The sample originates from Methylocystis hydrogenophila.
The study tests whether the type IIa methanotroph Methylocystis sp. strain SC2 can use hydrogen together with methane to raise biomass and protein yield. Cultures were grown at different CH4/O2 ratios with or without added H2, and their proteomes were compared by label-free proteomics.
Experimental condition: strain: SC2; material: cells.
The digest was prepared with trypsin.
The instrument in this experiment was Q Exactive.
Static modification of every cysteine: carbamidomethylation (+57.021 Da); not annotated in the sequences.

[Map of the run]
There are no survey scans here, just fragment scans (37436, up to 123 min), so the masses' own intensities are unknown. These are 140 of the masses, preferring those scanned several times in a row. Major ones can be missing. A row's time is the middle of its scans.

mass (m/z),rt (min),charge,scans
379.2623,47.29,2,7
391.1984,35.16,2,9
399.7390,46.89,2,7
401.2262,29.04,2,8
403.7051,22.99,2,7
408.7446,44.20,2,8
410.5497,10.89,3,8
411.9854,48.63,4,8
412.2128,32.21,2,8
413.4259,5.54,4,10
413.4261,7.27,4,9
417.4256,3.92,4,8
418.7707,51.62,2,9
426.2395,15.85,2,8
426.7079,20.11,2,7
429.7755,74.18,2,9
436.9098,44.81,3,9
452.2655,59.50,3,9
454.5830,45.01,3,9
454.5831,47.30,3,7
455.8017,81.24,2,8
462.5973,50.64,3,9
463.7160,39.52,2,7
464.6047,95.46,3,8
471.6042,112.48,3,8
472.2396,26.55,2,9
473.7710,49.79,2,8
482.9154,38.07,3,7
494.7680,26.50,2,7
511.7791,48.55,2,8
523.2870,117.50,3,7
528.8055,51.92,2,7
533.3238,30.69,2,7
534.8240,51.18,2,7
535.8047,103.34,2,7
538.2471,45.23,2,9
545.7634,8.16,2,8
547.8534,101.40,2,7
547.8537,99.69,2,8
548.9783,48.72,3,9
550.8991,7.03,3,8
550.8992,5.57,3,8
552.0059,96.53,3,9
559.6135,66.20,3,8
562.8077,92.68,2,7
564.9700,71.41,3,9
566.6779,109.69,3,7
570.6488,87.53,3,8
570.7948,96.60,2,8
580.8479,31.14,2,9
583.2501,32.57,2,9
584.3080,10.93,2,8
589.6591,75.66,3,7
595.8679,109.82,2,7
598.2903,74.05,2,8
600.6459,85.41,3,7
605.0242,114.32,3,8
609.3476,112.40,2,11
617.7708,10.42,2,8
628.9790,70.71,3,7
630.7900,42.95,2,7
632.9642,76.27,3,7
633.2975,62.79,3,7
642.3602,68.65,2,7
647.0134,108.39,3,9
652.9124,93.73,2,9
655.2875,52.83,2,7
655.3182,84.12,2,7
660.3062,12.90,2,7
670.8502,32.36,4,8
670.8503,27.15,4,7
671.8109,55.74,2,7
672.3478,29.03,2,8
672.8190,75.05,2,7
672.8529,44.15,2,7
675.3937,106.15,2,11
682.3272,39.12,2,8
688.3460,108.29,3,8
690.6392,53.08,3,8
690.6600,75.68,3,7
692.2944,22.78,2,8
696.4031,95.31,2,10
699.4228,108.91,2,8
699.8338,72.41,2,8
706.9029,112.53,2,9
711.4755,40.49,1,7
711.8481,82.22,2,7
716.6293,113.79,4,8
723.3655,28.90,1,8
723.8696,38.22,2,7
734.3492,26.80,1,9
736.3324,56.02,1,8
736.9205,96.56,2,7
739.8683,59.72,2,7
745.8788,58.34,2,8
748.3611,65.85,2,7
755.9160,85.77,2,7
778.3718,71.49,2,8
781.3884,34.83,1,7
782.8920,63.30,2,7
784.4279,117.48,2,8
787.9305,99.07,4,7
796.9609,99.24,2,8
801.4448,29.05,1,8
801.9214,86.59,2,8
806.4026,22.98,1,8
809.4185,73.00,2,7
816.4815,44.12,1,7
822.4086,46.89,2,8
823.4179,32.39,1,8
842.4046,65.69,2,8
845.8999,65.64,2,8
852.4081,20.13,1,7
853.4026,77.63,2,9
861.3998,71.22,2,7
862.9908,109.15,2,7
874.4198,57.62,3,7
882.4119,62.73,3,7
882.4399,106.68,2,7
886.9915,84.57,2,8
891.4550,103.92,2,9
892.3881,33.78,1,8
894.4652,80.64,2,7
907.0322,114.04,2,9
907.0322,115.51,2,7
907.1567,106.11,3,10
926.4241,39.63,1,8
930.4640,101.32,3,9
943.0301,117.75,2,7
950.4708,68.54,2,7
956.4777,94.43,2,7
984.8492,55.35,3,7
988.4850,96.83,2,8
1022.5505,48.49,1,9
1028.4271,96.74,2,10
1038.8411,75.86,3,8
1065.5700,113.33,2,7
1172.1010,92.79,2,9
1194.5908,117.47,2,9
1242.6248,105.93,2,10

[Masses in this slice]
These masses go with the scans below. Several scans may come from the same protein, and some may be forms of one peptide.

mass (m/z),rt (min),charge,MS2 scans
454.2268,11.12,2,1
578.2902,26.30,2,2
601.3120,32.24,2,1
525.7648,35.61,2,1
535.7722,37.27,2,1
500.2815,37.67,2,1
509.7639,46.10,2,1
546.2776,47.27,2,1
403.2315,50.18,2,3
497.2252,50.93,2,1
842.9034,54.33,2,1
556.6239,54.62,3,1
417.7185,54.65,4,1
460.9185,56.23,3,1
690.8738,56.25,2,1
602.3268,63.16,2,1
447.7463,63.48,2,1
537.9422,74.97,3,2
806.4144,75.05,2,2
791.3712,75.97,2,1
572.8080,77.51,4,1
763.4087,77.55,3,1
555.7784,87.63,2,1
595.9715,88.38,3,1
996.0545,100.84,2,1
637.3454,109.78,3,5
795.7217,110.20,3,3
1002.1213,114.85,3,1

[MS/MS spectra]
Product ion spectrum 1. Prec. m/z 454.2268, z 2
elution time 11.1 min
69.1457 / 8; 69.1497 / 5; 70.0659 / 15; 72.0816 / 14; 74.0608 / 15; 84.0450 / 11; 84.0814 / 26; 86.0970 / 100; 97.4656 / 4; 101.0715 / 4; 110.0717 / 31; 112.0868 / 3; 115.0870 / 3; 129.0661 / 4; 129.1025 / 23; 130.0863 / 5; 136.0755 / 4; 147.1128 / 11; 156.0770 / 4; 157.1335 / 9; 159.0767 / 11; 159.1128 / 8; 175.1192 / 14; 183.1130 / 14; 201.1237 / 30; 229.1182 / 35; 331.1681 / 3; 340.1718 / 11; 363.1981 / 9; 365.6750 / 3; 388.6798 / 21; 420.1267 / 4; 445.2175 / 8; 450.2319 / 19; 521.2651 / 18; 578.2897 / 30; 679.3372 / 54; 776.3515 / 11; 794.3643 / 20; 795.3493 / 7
Call: LDTGASSTR (prob. 0.55); LDTGASTSR (prob. 0.45)
The fragments do not clearly separate these candidates.
Source protein: Peptidase A2 domain-containing protein (EHO51_15720, A0A3G8M8F5, Methylocystis rosea), if the peptide is right
Identified fragments, taking the likeliest candidate:
y_1	175.1192
y_3	363.1981
y_4	450.2319
y_5	521.2651
y_6	578.2897
y_7	679.3372
y_7(2+)	340.1718
y_8	794.3643
b_2	229.1182
y_7-18(2+)	331.1681
y_8-18	776.3515
y_8-18(2+)	388.6798
a_2	201.1237
precursor-18(2+)	445.2175
GA-28 internal	101.0715
GA internal	129.0661
TG internal	159.0767
imm T	74.0608
imm L/I	86.0970
imm R-17	112.0868

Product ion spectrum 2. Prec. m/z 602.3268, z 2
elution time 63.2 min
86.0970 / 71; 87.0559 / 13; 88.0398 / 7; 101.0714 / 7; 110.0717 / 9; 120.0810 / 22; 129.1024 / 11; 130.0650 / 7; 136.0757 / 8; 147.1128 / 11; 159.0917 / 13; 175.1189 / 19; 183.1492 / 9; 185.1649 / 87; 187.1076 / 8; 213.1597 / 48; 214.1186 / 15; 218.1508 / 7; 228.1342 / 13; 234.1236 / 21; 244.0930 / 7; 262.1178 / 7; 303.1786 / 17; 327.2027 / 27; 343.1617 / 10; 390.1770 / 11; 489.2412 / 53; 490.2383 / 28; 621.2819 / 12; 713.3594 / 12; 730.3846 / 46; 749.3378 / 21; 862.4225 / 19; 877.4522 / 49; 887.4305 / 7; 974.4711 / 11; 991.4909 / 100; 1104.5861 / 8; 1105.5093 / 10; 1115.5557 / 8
Call: VLNFQLGEQR (prob. 0.99)
Source protein: Glutathione S-transferase family protein (EHO51_03960, A0A3G8M3S2, Methylocystis rosea)
Identified fragments:
y_1	175.1189
y_2	303.1786
y_4	489.2412
y_6	730.3846
y_7	877.4522
y_8	991.4909
y_9	1104.5861
b_2	213.1597
b_3	327.2027
y_6-17	713.3594
y_8-17	974.4711
a_2	185.1649
LN internal	228.1342
NF-28 internal	234.1236
NF internal	262.1178
NFQ internal	390.1770
imm L/I	86.0970
imm N	87.0559
imm Q	101.0714
imm F	120.0810

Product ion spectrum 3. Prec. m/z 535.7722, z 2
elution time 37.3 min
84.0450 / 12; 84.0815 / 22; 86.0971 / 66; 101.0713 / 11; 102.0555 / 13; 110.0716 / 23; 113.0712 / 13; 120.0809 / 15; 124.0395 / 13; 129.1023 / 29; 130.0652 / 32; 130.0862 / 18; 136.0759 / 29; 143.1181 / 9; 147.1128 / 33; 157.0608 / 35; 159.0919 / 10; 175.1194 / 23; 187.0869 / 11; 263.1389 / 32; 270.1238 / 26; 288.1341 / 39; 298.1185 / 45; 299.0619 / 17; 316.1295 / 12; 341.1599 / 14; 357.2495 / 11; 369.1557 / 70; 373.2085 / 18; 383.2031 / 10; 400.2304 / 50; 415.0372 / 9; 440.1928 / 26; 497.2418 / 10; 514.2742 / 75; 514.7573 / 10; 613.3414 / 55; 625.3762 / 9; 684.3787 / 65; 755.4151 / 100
Call: EWAAVNPQR (prob. 0.99)
Source protein: a variant or close relative of methylmalonate-semialdehyde dehydrogenase (CoA acylating) (F7D13_12890, A0ABX6EJC6, Methylocystis rosea)
Identified fragments:
y_1	175.1194
y_3	400.2304
y_4	514.2742
y_5	613.3414
y_6	684.3787
y_7	755.4151
b_2	316.1295
y_3-17	383.2031
y_4-17	497.2418
b_2-18	298.1185
b_3-18	369.1557
b_4-18	440.1928
a_1	102.0555
a_2	288.1341
imm E-18	84.0450
imm Q	101.0713
imm W	159.0919

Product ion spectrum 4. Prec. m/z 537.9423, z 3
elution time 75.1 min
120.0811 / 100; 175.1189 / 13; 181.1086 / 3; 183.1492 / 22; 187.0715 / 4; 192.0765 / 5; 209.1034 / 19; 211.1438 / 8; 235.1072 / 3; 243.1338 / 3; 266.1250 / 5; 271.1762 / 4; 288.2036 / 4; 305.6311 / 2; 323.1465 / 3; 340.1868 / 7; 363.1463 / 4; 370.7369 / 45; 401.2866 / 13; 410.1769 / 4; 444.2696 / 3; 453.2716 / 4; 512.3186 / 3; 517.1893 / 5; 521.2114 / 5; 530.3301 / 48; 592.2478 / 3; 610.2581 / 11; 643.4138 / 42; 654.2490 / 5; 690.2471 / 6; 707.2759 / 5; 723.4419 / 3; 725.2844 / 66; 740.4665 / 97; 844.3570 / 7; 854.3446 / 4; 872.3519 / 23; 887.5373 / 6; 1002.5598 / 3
Call: AHGGSEADFPIEIIR (prob. 0.99)
Source protein: Porphobilinogen deaminase (hemC, A0A3G8M3X7, Methylocystis rosea)
Identified fragments:
y_1	175.1189
y_2	288.2036
y_3	401.2866
y_4	530.3301
y_5	643.4138
y_6	740.4665
y_6(2+)	370.7369
y_7	887.5373
y_7(2+)	444.2696
y_8	1002.5598
b_2	209.1034
b_3	266.1250
b_4	323.1465
b_5	410.1769
b_7	610.2581
b_7(2+)	305.6311
b_8	725.2844
b_8(2+)	363.1463
b_9	872.3519
y_2-17	271.1762
y_4-18	512.3186
y_6-17	723.4419
b_6-18	521.2114
b_7-18	592.2478
b_8-18	707.2759
b_9-18	854.3446
a_2	181.1086
a_9	844.3570
PI-28 internal	183.1492
AD internal	187.0715
PI internal	211.1438
IE internal	243.1338
PIE internal	340.1868
PIEI internal	453.2716
imm F	120.0811

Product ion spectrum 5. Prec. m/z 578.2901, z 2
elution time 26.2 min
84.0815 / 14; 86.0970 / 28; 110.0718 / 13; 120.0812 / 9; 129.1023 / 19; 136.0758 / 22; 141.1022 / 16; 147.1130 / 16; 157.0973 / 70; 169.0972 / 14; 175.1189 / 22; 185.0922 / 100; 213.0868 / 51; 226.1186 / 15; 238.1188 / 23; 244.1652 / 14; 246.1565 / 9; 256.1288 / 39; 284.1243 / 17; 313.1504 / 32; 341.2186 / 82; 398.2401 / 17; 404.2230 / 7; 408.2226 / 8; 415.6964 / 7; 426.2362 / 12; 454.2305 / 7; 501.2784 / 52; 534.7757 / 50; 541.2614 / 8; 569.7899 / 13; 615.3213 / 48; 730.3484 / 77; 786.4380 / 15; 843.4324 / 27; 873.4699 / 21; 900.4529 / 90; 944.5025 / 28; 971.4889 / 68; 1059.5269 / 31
Call: SPAGLDNPSAAR (prob. 0.99)
Source protein: Methionine aminopeptidase (map, A0A3G8M0G9, Methylocystis rosea)
Identified fragments:
y_1	175.1189
y_2	246.1565
y_4	404.2230
y_5	501.2784
y_6	615.3213
y_7	730.3484
y_8	843.4324
y_9	900.4529
y_10	971.4889
y_11(2+)	534.7757
b_2	185.0922
b_3	256.1288
b_4	313.1504
b_5	426.2362
b_6	541.2614
b_3-18	238.1188
b_5-18	408.2226
a_2	157.0973
a_5	398.2401
PA-28 internal	141.1022
PA internal	169.0972
PAG internal	226.1186
PAGLD internal	454.2305
imm L/I	86.0970

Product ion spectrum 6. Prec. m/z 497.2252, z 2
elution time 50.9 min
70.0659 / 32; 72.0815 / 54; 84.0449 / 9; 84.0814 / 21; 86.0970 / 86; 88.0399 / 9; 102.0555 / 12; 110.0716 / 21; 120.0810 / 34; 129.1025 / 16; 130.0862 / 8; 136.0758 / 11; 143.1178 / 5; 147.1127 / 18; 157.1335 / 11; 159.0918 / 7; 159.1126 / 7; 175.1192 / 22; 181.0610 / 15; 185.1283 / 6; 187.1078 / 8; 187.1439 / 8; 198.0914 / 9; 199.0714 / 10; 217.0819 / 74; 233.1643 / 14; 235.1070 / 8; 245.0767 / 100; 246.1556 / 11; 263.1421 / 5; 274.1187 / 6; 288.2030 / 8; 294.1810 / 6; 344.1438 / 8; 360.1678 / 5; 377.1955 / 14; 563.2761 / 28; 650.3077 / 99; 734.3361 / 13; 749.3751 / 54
Call: DEVSWMAR (prob. 0.99)
Source protein: Helix-turn-helix transcriptional regulator (F7D13_08920, A0ABX6EH98, Methylocystis rosea)
Identified fragments:
y_1	175.1192
y_2	246.1556
y_3	377.1955
y_4	563.2761
y_5	650.3077
y_6	749.3751
b_2	245.0767
b_3	344.1438
y_3-17	360.1678
a_1	88.0399
a_2	217.0819
VS-28 internal	159.1126
VS internal	187.1078
SW internal	274.1187
imm V	72.0815
imm E-18	84.0449
imm E	102.0555
imm W	159.0918

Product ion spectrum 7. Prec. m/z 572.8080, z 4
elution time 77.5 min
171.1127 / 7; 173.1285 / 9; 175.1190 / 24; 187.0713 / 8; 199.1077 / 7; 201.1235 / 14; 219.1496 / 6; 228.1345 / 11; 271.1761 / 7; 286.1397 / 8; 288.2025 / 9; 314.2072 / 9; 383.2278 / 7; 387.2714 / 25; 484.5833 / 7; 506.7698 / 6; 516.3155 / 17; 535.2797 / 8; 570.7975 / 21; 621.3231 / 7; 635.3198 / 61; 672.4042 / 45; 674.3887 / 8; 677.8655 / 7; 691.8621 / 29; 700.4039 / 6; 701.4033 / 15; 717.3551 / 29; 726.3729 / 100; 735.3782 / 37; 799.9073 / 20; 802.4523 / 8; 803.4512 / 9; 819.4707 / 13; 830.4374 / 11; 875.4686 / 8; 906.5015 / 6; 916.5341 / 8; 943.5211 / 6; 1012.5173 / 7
Call: TPIAGHAQVHGAELSFVGEVLR (prob. 0.99)
Source protein: a variant or close relative of Porphobilinogen deaminase (hemC, A0A3G8M3X7, Methylocystis rosea)
Identified fragments:
y_1	175.1190
y_2	288.2025
y_3	387.2714
y_4	516.3155
y_6	672.4042
y_7	819.4707
y_8	906.5015
b_2	199.1077
b_4	383.2278
b_9	875.4686
b_10(2+)	506.7698
b_11(2+)	535.2797
b_12(2+)	570.7975
b_13(2+)	635.3198
b_14(2+)	691.8621
b_15(2+)	735.3782
y_2-17	271.1761
y_7-17	802.4523
b_15-18(2+)	726.3729
b_16-18(2+)	799.9073
a_2	171.1127
GE internal	187.0713
QV internal	228.1345
VGE internal	286.1397
Likely co-fragmented peptide: SLLLGALGEDR, 2+, precursor 572.32. Ions: b_2 201.1235, b_3 314.2072, y_7 717.3551, y_8 830.4374, y_9 943.5211

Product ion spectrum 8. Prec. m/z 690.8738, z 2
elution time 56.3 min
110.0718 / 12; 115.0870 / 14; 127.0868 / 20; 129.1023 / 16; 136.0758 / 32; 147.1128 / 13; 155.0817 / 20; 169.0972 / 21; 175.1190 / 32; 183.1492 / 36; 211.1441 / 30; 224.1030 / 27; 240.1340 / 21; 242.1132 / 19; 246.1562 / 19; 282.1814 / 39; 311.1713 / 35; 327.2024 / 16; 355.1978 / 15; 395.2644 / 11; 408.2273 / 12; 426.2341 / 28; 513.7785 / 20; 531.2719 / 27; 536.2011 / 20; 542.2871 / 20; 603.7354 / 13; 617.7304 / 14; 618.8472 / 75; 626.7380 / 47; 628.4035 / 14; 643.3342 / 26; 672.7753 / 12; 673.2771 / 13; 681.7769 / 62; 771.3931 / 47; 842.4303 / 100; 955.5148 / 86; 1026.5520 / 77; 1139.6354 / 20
Call: GSPLALAQTHMVR (prob. 0.99)
Source protein: Porphobilinogen deaminase (hemC, A0A3G8M3X7, Methylocystis rosea)
Identified fragments:
y_1	175.1190
y_4	542.2871
y_5	643.3342
y_6	771.3931
y_7	842.4303
y_8	955.5148
y_9	1026.5520
y_9(2+)	513.7785
y_10	1139.6354
y_11(2+)	618.8472
b_3	242.1132
b_4	355.1978
b_5	426.2341
b_3-18	224.1030
b_5-18	408.2273
a_4	327.2024
PL-28 internal	183.1492
PL internal	211.1441
PLA internal	282.1814
PLAL internal	395.2644
imm H	110.0718

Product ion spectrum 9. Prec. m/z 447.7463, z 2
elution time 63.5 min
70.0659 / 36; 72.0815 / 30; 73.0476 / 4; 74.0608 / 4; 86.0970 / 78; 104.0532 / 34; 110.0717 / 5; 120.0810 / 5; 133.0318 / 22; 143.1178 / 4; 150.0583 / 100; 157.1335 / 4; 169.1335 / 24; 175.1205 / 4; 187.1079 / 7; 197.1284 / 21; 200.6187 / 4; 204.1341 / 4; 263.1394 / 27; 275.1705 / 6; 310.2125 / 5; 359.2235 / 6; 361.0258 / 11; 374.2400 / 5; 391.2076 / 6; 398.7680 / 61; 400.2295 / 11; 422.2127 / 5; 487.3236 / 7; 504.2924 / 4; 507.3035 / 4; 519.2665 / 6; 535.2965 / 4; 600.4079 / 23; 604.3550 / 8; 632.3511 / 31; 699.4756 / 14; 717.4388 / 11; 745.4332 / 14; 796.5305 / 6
Call: LPHGVAGLM (prob. 0.90)
Source protein: Porphobilinogen deaminase (hemC, A0A3G8M3X7, Methylocystis rosea)
Identified fragments:
y_1	150.0583
y_2	263.1394
b_5	504.2924
b_7	632.3511
b_8	745.4332
a_7	604.3550
a_8	717.4388
PHGV internal	391.2076
PHGVAG internal	519.2665
imm P	70.0659
imm V	72.0815
imm L/I	86.0970
imm M	104.0532
imm H	110.0717
Likely co-fragmented peptide: VPVLLVAGK, 2+, precursor 448.30. Ions: b_2 197.1284, y_2 204.1341, y_3 275.1705, y_4 374.2400, y_5 487.3236, y_6 600.4079, y_7 699.4756, y_8 796.5305

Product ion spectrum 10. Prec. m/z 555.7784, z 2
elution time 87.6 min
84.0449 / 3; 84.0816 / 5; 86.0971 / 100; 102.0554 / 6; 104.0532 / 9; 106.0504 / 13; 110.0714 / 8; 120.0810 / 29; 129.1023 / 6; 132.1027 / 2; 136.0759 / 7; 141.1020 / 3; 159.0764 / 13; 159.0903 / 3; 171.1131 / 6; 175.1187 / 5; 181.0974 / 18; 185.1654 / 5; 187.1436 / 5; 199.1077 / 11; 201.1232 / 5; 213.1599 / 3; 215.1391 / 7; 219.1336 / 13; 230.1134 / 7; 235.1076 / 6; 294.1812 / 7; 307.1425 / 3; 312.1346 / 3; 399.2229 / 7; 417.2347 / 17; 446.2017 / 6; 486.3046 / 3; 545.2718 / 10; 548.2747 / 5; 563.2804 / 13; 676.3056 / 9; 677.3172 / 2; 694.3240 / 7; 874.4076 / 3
Call: TGASFVMPTLS (prob. 0.99)
Source protein: methylmalonate-semialdehyde dehydrogenase (CoA acylating) (F7D13_12890, A0ABX6EJC6, Methylocystis rosea)
Identified fragments:
y_1	106.0504
y_2	219.1336
y_4	417.2347
y_5	548.2747
b_2	159.0764
b_3	230.1134
b_6	563.2804
b_7	694.3240
y_2-18	201.1232
y_4-18	399.2229
b_5-18	446.2017
b_6-18	545.2718
b_7-18	676.3056
b_9-18	874.4076
PT-28 internal	171.1131
PT-18 internal	181.0974
TL-28 internal	187.1436
PT internal	199.1077
TL internal	215.1391
SF internal	235.1076
imm L/I	86.0971
imm M	104.0532
imm F	120.0810

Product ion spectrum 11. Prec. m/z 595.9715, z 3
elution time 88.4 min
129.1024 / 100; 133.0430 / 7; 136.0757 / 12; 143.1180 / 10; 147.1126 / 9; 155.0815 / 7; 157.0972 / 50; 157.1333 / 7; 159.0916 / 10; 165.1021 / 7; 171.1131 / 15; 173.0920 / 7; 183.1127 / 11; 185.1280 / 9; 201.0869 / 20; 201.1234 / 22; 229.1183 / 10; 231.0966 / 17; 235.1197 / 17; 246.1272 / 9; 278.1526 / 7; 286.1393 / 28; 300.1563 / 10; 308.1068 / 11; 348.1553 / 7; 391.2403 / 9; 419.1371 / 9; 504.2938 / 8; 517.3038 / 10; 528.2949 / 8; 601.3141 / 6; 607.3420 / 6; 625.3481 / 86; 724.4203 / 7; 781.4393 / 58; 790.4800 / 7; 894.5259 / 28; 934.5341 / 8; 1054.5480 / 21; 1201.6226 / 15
Call: GVEVAEFCIGVPHLMK (prob. 0.99)
Source protein: methylmalonate-semialdehyde dehydrogenase (CoA acylating) (F7D13_12890, A0ABX6EJC6, Methylocystis rosea)
Identified fragments:
y_1	147.1126
y_2	278.1526
y_3	391.2403
y_4	528.2949
y_5	625.3481
y_6	724.4203
y_7	781.4393
y_8	894.5259
y_9	1054.5480
y_10	1201.6226
y_10(2+)	601.3141
b_2	157.0972
b_3	286.1393
a_2	129.1024
VA-28 internal	143.1180
VA internal	171.1131
AE-28 internal	173.0920
AE internal	201.0869
VE-28 internal	201.1234
VE internal	229.1183
PH internal	235.1197
EVA internal	300.1563
FC internal	308.1068
AEF internal	348.1553
imm C(cam)	133.0430

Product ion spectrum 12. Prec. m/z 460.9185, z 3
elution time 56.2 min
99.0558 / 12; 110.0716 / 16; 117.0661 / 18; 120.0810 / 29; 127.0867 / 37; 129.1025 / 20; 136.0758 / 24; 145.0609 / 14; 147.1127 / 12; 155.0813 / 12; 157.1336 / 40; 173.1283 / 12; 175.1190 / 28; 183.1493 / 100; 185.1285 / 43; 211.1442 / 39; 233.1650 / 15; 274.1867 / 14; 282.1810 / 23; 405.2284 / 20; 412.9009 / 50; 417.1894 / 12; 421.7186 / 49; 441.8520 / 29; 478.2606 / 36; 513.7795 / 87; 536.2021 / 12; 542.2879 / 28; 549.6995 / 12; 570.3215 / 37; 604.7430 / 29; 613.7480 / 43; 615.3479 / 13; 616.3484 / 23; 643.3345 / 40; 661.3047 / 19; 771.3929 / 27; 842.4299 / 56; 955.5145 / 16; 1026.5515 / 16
Same neutral mass as scan 8, at another charge and at about the same time. The peaks in common include that scan's y_1, y_4, y_5, y_6, y_7, y_8, y_9 and y_9(2+).
Call: GSPLALAQTHMVR (prob. 0.99)
Source protein: Porphobilinogen deaminase (hemC, A0A3G8M3X7, Methylocystis rosea)
Identified fragments:
y_1	175.1190
y_2	274.1867
y_3	405.2284
y_4	542.2879
y_5	643.3345
y_6	771.3929
y_7	842.4299
y_7(2+)	421.7186
y_8	955.5145
y_8(2+)	478.2606
y_9	1026.5515
y_9(2+)	513.7795
y_10(2+)	570.3215
y_11(3+)	412.9009
b_2	145.0609
a_2	117.0661
LA-28 internal	157.1336
PL-28 internal	183.1493
LA internal	185.1285
PL internal	211.1442
PLA internal	282.1810
imm H	110.0716

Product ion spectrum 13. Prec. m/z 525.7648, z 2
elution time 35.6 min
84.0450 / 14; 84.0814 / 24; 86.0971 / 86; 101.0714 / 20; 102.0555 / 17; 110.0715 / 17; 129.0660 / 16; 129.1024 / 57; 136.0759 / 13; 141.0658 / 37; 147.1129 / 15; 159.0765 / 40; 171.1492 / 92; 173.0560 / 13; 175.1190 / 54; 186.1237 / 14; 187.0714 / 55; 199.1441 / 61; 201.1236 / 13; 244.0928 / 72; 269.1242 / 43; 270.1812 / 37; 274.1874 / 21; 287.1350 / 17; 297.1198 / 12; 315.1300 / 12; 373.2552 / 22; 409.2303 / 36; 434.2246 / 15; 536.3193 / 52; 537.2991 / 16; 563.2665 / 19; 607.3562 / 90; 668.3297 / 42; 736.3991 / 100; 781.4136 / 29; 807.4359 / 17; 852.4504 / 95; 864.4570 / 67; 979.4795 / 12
Call: ADGAEAYVVR (prob. 0.99)
Source protein: Porphobilinogen deaminase (hemC, A0A3G8M3X7, Methylocystis rosea)
Identified fragments:
y_1	175.1190
y_2	274.1874
y_3	373.2552
y_4	536.3193
y_5	607.3562
y_6	736.3991
y_7	807.4359
y_8	864.4570
y_9	979.4795
b_2	187.0714
b_3	244.0928
b_4	315.1300
b_4-18	297.1198
a_2	159.0765
a_4	287.1350
GA-28 internal	101.0714
GA internal	129.0660
VV-28 internal	171.1492
DG internal	173.0560
VV internal	199.1441
imm E-18	84.0450
imm E	102.0555
imm Y	136.0759

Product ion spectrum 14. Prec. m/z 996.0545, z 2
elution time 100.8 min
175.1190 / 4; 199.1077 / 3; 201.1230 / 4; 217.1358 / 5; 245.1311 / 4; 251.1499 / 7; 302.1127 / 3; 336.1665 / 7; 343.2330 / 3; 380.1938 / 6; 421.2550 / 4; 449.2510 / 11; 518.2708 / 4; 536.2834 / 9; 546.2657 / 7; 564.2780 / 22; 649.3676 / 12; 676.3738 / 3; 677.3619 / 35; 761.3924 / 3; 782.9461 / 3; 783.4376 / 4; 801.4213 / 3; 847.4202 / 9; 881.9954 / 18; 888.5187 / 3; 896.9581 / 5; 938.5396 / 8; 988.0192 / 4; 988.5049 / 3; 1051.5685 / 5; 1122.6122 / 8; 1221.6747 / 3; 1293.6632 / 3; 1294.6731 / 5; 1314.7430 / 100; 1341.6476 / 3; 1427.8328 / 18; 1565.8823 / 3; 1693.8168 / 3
Call: DLPTHLP(ox)AEIVIAGYLPR (prob. 0.35)
Source protein: a variant or close relative of Porphobilinogen deaminase (hemC, A0A3G8M3X7, Methylocystis rosea), if the peptide is right
Identified fragments:
y_1	175.1190
y_6	676.3738
y_12	1314.7430
y_13	1427.8328
y_14(2+)	782.9461
y_16(2+)	881.9954
y_17(2+)	938.5396
b_5	564.2780
b_6	677.3619
b_5-18	546.2657
b_12-18(2+)	649.3676
a_2	201.1230
a_5	536.2834
PT internal	199.1077
HL internal	251.1499
PTH internal	336.1665
LPTH internal	449.2510

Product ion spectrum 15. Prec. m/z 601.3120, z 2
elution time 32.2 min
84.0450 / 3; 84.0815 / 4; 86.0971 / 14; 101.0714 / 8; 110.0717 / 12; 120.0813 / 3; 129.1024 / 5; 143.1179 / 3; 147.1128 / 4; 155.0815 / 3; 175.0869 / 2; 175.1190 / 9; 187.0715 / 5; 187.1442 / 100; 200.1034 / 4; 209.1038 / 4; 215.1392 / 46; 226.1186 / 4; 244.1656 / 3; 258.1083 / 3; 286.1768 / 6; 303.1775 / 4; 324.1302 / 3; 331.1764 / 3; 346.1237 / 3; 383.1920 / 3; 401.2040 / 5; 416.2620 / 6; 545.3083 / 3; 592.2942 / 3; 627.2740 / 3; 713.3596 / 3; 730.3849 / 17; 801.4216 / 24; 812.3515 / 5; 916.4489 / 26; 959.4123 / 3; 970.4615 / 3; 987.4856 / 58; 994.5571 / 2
Call: TLADAQGEIQR (prob. 0.99)
Source protein: a variant or close relative of methylmalonate-semialdehyde dehydrogenase (CoA acylating) (F7D13_12890, A0ABX6EJC6, Methylocystis rosea)
Identified fragments:
y_1	175.1190
y_2	303.1775
y_3	416.2620
y_4	545.3083
y_6	730.3849
y_7	801.4216
y_8	916.4489
y_9	987.4856
b_2	215.1392
b_3	286.1768
b_4	401.2040
y_6-17	713.3596
y_9-17	970.4615
b_4-18	383.1920
a_2	187.1442
AD internal	187.0715
AQ internal	200.1034
ADA internal	258.1083
imm E-18	84.0450
imm L/I	86.0971
imm Q	101.0714

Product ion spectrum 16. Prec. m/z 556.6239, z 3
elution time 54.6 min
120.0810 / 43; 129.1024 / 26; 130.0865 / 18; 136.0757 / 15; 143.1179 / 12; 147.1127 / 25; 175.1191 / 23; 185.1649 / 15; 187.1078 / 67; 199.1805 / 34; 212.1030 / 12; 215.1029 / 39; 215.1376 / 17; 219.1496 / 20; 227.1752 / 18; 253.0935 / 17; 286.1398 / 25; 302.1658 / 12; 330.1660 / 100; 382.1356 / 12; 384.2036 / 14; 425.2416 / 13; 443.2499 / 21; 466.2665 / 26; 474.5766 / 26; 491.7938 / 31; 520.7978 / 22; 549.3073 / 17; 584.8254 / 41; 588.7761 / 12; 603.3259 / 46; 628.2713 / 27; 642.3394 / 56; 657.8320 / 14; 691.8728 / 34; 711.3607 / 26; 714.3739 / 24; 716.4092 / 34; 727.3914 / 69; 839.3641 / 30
Call: VFHDEPNILHYGVK (prob. 0.99)
Source protein: Methionine aminopeptidase (map, A0A3G8M0G9, Methylocystis rosea)
Identified fragments:
y_1	147.1127
y_4	466.2665
y_5	603.3259
y_5(2+)	302.1658
y_6	716.4092
y_9(2+)	520.7978
y_12(2+)	711.3607
y_12(3+)	474.5766
b_3	384.2036
b_5	628.2713
b_7	839.3641
y_1-18	129.1024
y_1-17	130.0865
a_2	219.1496
HDE internal	382.1356
imm F	120.0810
imm Y	136.0757

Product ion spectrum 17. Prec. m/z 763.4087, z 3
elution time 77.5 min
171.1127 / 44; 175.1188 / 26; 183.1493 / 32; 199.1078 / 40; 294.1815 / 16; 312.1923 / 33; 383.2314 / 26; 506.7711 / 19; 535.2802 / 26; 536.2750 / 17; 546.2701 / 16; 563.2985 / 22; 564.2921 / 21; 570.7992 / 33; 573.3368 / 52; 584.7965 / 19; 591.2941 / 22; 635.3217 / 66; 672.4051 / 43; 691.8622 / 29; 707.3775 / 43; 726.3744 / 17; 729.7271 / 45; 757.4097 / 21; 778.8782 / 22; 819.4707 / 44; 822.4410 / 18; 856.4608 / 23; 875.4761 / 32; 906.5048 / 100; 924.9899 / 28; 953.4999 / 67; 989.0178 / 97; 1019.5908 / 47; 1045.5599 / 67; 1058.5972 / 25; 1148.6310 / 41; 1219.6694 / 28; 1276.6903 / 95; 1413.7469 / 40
Same neutral mass as scan 7, in a different charge state and at about the same time. The peaks in common include that scan's b_11(2+), b_12(2+), b_13(2+), b_14(2+), y_1, y_6, y_7 and y_8.
Call: TPIAGHAQVHGAELSFVGEVLR (prob. 0.99)
Source protein: a variant or close relative of Porphobilinogen deaminase (hemC, A0A3G8M3X7, Methylocystis rosea)
Identified fragments:
y_1	175.1188
y_5	573.3368
y_6	672.4051
y_7	819.4707
y_8	906.5048
y_9	1019.5908
y_10	1148.6310
y_11	1219.6694
y_12	1276.6903
y_13	1413.7469
y_13(2+)	707.3775
y_16(2+)	856.4608
y_17(2+)	924.9899
y_18(2+)	953.4999
y_19(2+)	989.0178
y_20(2+)	1045.5599
y_21(3+)	729.7271
b_2	199.1078
b_3	312.1923
b_4	383.2314
b_9	875.4761
b_10(2+)	506.7711
b_11(2+)	535.2802
b_12(2+)	570.7992
b_13(2+)	635.3217
b_14(2+)	691.8622
b_3-18	294.1815
b_15-18(2+)	726.3744
a_2	171.1127
precursor-18(3+)	757.4097

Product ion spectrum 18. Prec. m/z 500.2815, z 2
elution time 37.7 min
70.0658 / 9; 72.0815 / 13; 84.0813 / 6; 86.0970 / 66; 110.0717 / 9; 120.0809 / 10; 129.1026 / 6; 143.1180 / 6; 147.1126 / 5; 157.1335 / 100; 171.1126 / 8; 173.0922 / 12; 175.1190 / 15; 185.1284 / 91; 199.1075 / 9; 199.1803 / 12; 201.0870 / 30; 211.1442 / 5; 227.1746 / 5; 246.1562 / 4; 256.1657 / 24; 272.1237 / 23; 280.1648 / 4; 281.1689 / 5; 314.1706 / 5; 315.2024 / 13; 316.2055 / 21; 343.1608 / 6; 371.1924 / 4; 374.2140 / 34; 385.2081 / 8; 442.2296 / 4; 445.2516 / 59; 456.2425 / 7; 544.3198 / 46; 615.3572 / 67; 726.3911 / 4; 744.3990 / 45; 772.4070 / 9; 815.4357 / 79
Call: unknown

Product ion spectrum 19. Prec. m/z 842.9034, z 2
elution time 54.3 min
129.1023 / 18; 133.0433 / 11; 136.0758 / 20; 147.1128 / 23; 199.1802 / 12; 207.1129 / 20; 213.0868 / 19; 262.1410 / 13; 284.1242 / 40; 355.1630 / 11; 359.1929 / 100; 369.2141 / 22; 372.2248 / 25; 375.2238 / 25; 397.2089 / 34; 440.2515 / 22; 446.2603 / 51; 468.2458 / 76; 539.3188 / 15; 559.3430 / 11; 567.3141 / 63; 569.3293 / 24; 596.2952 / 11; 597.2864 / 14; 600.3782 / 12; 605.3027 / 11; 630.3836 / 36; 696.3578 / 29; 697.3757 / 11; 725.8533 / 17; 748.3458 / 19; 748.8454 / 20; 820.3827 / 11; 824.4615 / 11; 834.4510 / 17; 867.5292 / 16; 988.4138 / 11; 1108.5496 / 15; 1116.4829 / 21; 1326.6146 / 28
Call: AYCDDLIHQPIPDK (prob. 0.99)
Source protein: Anti-sigma factor NepR domain-containing protein (EHO51_15615, A0A3G8M7S8, Methylocystis rosea)
Identified fragments:
y_1	147.1128
y_2	262.1410
y_3	359.1929
y_5	569.3293
y_6	697.3757
y_7	834.4510
y_12(2+)	725.8533
b_8	988.4138
b_9	1116.4829
b_11	1326.6146
y_1-18	129.1023
a_2	207.1129
imm C(cam)	133.0433
imm Y	136.0758

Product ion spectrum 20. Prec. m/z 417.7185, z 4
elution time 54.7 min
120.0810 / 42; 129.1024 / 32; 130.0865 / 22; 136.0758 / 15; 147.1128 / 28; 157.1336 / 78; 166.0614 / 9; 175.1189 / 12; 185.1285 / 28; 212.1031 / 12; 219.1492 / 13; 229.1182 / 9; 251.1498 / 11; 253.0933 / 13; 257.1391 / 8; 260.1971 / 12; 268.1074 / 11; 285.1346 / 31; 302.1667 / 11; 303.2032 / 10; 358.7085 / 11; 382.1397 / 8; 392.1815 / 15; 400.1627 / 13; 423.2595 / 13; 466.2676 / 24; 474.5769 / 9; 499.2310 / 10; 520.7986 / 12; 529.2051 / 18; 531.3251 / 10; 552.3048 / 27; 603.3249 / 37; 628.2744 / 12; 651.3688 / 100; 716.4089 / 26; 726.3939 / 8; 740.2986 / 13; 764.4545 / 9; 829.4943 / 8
Same neutral mass as scan 16, at another charge and at about the same time. Shared peaks include that scan's b_5, y_1, y_4, y_5, y_5(2+), y_6, y_9(2+) and y_12(3+).
Call: VFHDEPNILHYGVK (prob. 0.99)
Source protein: Methionine aminopeptidase (map, A0A3G8M0G9, Methylocystis rosea)
Identified fragments:
y_1	147.1128
y_3	303.2032
y_4	466.2676
y_5	603.3249
y_5(2+)	302.1667
y_6	716.4089
y_6(2+)	358.7085
y_7	829.4943
y_9(2+)	520.7986
y_12(3+)	474.5769
b_4	499.2310
b_5	628.2744
y_1-18	129.1024
y_1-17	130.0865
a_2	219.1492
FHD internal	400.1627
FHDE internal	529.2051
imm F	120.0810
imm Y	136.0758

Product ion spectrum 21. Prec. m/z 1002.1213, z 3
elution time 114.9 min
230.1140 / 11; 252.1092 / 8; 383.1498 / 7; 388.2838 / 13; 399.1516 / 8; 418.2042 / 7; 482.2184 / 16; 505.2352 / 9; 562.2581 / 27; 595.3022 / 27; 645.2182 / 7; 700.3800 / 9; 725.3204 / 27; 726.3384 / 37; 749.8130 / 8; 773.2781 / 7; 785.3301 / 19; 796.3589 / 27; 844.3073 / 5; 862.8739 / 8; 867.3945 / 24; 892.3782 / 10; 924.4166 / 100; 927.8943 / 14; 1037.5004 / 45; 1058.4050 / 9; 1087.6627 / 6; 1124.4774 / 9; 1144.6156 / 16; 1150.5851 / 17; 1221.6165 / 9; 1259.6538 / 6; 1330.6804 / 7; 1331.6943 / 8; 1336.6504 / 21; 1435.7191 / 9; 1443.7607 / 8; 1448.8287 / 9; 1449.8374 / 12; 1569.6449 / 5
Call: NHMVIMPDADMDQAVDALIGAAYGSGGER (prob. 0.99)
Source protein: methylmalonate-semialdehyde dehydrogenase (CoA acylating) (F7D13_12890, A0ABX6EJC6, Methylocystis rosea)
Identified fragments:
y_4	418.2042
y_5	505.2352
y_6	562.2581
y_7	725.3204
y_8	796.3589
y_9	867.3945
y_10	924.4166
y_11	1037.5004
y_12	1150.5851
y_13	1221.6165
y_14	1336.6504
y_15	1435.7191
b_2	252.1092
b_3	383.1498
b_4	482.2184
b_5	595.3022
b_6	726.3384
b_10	1124.4774
b_13(2+)	749.8130
b_14	1569.6449
b_14(2+)	785.3301
b_16(2+)	892.3782
b_17(2+)	927.8943
PDAD internal	399.1516
PDADMD internal	645.2182

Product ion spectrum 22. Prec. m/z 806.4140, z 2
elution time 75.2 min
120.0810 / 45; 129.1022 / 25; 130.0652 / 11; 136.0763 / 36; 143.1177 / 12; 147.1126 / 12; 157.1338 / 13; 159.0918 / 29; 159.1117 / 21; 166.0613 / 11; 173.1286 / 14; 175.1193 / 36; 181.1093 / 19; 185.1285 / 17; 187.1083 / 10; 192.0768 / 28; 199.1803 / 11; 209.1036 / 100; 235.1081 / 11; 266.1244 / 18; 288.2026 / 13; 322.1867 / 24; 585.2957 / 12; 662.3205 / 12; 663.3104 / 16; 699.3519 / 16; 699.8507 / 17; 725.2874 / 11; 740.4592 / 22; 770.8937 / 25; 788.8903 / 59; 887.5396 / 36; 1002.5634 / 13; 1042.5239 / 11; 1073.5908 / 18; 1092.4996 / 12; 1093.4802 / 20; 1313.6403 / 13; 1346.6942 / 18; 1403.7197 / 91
Same neutral mass as scan 4, in a different charge state and at about the same time. The peaks in common include scan 4's b_2, b_3, b_8, y_1, y_2, y_6, y_7 and y_8.
Call: AHGGSEADFPIEIIR (prob. 0.90)
Source protein: Porphobilinogen deaminase (hemC, A0A3G8M3X7, Methylocystis rosea)
Identified fragments:
y_1	175.1193
y_2	288.2026
y_6	740.4592
y_7	887.5396
y_8	1002.5634
y_9	1073.5908
y_12	1346.6942
y_13	1403.7197
y_14(2+)	770.8937
b_2	209.1036
b_3	266.1244
b_8	725.2874
a_2	181.1093
imm F	120.0810

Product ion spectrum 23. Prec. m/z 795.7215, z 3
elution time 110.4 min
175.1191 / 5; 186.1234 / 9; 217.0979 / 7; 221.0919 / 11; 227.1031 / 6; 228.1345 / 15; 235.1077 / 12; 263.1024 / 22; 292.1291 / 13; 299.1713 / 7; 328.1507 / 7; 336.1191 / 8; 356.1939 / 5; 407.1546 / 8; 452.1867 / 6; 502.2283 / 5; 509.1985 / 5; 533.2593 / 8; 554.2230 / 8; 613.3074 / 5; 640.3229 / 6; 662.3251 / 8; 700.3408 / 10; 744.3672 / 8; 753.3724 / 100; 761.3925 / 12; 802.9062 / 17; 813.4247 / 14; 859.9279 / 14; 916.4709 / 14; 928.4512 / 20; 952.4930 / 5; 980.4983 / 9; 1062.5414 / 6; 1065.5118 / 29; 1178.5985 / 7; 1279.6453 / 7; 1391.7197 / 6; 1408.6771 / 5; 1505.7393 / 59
Call: unidentified

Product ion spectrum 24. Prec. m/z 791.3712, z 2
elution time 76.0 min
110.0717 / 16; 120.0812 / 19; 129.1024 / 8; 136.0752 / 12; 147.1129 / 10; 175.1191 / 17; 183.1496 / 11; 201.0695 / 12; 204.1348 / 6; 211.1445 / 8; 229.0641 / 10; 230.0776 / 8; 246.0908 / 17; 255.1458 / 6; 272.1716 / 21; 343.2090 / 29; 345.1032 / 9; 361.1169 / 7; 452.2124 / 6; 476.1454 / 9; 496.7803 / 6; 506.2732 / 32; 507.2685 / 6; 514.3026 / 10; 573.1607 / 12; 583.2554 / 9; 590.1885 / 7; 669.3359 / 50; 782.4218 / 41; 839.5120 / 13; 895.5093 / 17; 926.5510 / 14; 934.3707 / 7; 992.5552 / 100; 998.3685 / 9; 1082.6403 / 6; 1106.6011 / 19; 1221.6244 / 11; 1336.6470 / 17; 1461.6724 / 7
Call: MNDDNPILYYAPR (prob. 0.99)
Source protein: Glutathione S-transferase family protein (EHO51_03960, A0A3G8M3S2, Methylocystis rosea)
Identified fragments:
y_1	175.1191
y_2	272.1716
y_3	343.2090
y_4	506.2732
y_5	669.3359
y_6	782.4218
y_7	895.5093
y_8	992.5552
y_8(2+)	496.7803
y_9	1106.6011
y_10	1221.6244
y_11	1336.6470
b_2	246.0908
b_3	361.1169
b_4	476.1454
b_5	590.1885
y_2-17	255.1458
b_2-17	229.0641
b_5-17	573.1607
PI-28 internal	183.1496
PI internal	211.1445
ND internal	230.0776
NDD internal	345.1032
imm Y	136.0752

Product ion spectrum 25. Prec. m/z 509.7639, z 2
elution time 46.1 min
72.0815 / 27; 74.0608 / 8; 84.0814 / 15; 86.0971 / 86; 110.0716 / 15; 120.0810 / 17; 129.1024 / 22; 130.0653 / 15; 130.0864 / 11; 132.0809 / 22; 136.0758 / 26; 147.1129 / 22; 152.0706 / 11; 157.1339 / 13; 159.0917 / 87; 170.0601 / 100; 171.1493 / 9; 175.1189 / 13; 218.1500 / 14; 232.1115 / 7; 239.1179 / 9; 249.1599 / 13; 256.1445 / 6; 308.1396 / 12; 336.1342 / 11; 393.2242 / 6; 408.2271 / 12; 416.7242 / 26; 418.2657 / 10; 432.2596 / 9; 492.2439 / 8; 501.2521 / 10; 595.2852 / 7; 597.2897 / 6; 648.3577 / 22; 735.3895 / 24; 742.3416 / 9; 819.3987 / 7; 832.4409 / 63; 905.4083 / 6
Call: WPSTESIAK (prob. 0.99)
Source protein: Helix-turn-helix transcriptional regulator (F7D13_08920, A0ABX6EH98, Methylocystis rosea)
Identified fragments:
y_1	147.1129
y_2	218.1500
y_4	418.2657
y_6	648.3577
y_7	735.3895
y_8	832.4409
y_8(2+)	416.7242
y_1-18	129.1024
y_1-17	130.0864
a_2	256.1445
precursor-17(2+)	501.2521
imm T	74.0608
imm K-17	84.0814
imm L/I	86.0971
imm W	159.0917

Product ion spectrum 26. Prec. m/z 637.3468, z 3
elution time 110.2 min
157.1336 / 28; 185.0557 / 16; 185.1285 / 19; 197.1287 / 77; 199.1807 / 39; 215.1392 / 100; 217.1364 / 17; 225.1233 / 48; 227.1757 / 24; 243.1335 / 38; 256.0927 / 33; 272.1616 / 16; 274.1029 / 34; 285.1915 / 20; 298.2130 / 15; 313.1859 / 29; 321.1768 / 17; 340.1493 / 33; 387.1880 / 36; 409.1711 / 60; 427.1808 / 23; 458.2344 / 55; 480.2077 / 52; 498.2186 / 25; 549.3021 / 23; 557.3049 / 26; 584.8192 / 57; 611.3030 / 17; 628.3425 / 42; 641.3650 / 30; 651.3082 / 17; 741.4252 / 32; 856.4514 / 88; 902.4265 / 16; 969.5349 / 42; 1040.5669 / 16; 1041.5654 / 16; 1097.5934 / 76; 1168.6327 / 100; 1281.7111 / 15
Call: ELDSALIAGAIDLAVHSSK (prob. 0.99)
Source protein: Porphobilinogen deaminase (hemC, A0A3G8M3X7, Methylocystis rosea)
Identified fragments:
y_3	321.1768
y_4	458.2344
y_5	557.3049
y_6	628.3425
y_7	741.4252
y_8	856.4514
y_9	969.5349
y_10	1040.5669
y_11	1097.5934
y_11(2+)	549.3021
y_12	1168.6327
y_12(2+)	584.8192
y_13	1281.7111
y_13(2+)	641.3650
b_2	243.1335
b_2-18	225.1233
b_3-18	340.1493
b_4-18	427.1808
b_5-18	498.2186
b_6-18	611.3030
a_2	215.1392
AL-28 internal	157.1336
AL internal	185.1285
LI-28 internal	199.1807
LI internal	227.1757
DSA-18 internal	256.0927
SAL internal	272.1616
DSA internal	274.1029
ALI internal	298.2130
IAGA internal	313.1859
LDSA internal	387.1880
y_10+i	1041.5654

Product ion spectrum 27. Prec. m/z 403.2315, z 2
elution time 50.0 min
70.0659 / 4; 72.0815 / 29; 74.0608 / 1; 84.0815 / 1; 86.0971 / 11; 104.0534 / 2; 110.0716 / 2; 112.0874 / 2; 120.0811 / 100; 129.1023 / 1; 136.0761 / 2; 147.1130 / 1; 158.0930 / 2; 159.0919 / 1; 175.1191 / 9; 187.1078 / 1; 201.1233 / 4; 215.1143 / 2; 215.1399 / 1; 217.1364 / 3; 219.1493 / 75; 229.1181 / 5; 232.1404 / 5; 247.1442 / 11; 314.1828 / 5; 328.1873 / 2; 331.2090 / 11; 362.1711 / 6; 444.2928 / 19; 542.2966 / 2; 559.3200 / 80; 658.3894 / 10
Call: FVDLVGR (prob. 0.99)
Source protein: methylmalonate-semialdehyde dehydrogenase (CoA acylating) (F7D13_12890, A0ABX6EJC6, Methylocystis rosea)
Identified fragments:
y_1	175.1191
y_2	232.1404
y_3	331.2090
y_4	444.2928
y_5	559.3200
y_6	658.3894
b_2	247.1442
b_3	362.1711
y_1-17	158.0930
y_2-17	215.1143
y_3-17	314.1828
y_5-17	542.2966
a_2	219.1493
DL-28 internal	201.1233
DL internal	229.1181
VDL internal	328.1873
imm V	72.0815
imm L/I	86.0971
imm R-17	112.0874
imm F	120.0811

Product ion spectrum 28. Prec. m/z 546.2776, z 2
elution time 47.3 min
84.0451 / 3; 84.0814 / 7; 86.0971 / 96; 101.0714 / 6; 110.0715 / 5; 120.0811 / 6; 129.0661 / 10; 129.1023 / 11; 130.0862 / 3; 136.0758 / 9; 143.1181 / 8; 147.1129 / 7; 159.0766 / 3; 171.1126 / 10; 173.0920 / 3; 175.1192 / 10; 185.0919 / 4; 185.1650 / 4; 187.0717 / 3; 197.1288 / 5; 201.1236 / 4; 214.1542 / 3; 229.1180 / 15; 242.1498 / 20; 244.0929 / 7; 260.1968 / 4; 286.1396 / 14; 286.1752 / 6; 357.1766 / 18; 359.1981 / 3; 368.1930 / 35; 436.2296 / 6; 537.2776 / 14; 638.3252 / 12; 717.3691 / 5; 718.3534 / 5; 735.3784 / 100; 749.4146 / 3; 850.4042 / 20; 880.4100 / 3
Call: AGLDPTTFNR (prob. 0.99)
Source protein: Helix-turn-helix transcriptional regulator (F7D13_08920, A0ABX6EH98, Methylocystis rosea)
Identified fragments:
y_1	175.1192
y_3	436.2296
y_4	537.2776
y_5	638.3252
y_6	735.3784
y_6(2+)	368.1930
y_7	850.4042
b_2	129.0661
b_3	242.1498
b_4	357.1766
y_6-18	717.3691
y_6-17	718.3534
a_2	101.0714
a_3	214.1542
GL-28 internal	143.1181
GL internal	171.1126
LD-28 internal	201.1236
LD internal	229.1180
GLD internal	286.1396
imm L/I	86.0971
imm F	120.0811

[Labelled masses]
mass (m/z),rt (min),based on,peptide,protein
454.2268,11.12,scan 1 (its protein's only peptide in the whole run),LDTGASSTR (uncertain),"Peptidase A2 domain-containing protein (A0A3G8M8F5), if the peptide is right (rests on one peptide)"
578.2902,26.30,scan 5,SPAGLDNPSAAR,map
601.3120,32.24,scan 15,TLADAQGEIQR,a variant or close relative of methylmalonate-semialdehyde dehydrogenase (CoA acylating) (A0ABX6EJC6)
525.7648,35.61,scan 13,ADGAEAYVVR,hemC
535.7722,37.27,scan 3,EWAAVNPQR,a variant or close relative of methylmalonate-semialdehyde dehydrogenase (CoA acylating) (A0ABX6EJC6)
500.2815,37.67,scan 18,unknown,-
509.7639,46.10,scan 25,WPSTESIAK,Helix-turn-helix transcriptional regulator (A0ABX6EH98)
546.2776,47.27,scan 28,AGLDPTTFNR,Helix-turn-helix transcriptional regulator (A0ABX6EH98)
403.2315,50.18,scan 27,FVDLVGR,methylmalonate-semialdehyde dehydrogenase (CoA acylating) (A0ABX6EJC6)
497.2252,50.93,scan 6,DEVSWMAR,Helix-turn-helix transcriptional regulator (A0ABX6EH98)
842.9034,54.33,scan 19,AYCDDLIHQPIPDK,Anti-sigma factor NepR domain-containing protein (A0A3G8M7S8)
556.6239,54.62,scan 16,VFHDEPNILHYGVK,map
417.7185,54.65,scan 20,VFHDEPNILHYGVK,map
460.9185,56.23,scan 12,GSPLALAQTHMVR,hemC
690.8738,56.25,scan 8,GSPLALAQTHMVR,hemC
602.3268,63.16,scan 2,VLNFQLGEQR,Glutathione S-transferase family protein (A0A3G8M3S2)
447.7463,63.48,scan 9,LPHGVAGLM,hemC
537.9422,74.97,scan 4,AHGGSEADFPIEIIR,hemC
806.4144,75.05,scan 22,AHGGSEADFPIEIIR,hemC
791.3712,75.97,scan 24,MNDDNPILYYAPR,Glutathione S-transferase family protein (A0A3G8M3S2)
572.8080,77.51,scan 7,TPIAGHAQVHGAELSFVGEVLR,a variant or close relative of hemC
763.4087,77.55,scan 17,TPIAGHAQVHGAELSFVGEVLR,a variant or close relative of hemC
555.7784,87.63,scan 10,TGASFVMPTLS,methylmalonate-semialdehyde dehydrogenase (CoA acylating) (A0ABX6EJC6)
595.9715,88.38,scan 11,GVEVAEFCIGVPHLMK,methylmalonate-semialdehyde dehydrogenase (CoA acylating) (A0ABX6EJC6)
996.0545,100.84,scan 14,DLPTHLP(ox)AEIVIAGYLPR (only a guess),"a variant or close relative of hemC, if the peptide is right"
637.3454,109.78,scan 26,ELDSALIAGAIDLAVHSSK,hemC
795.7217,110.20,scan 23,unknown,-
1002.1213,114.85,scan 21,NHMVIMPDADMDQAVDALIGAAYGSGGER,methylmalonate-semialdehyde dehydrogenase (CoA acylating) (A0ABX6EJC6)

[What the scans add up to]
- Scans 2 and 24: 2 peptides of Glutathione S-transferase family protein (EHO51_03960, A0A3G8M3S2, Methylocystis rosea). These scans cover residues 1-13 and 34-43 of its 213 residues.
- Scans 3, 10, 11, 15, 21 and 27: 6 peptides of methylmalonate-semialdehyde dehydrogenase (CoA acylating) (F7D13_12890, A0ABX6EJC6, Methylocystis rosea) or of its close relatives.
- Scans 4, 7, 8, 9, 12, 13, 17, 22 and 26: 6 peptides of Porphobilinogen deaminase (hemC, A0A3G8M3X7, Methylocystis rosea) or of its close relatives. Scan 14 may belong here too.
- Scans 5, 16 and 20: 2 peptides of Methionine aminopeptidase (map, A0A3G8M0G9, Methylocystis rosea). These scans cover residues 189-202 and 264-275 of its 278 residues.
- Scans 6, 25 and 28: 3 peptides of Helix-turn-helix transcriptional regulator (F7D13_08920, A0ABX6EH98, Methylocystis rosea). These scans cover residues 32-41, 53-61 and 201-208 of its 214 residues.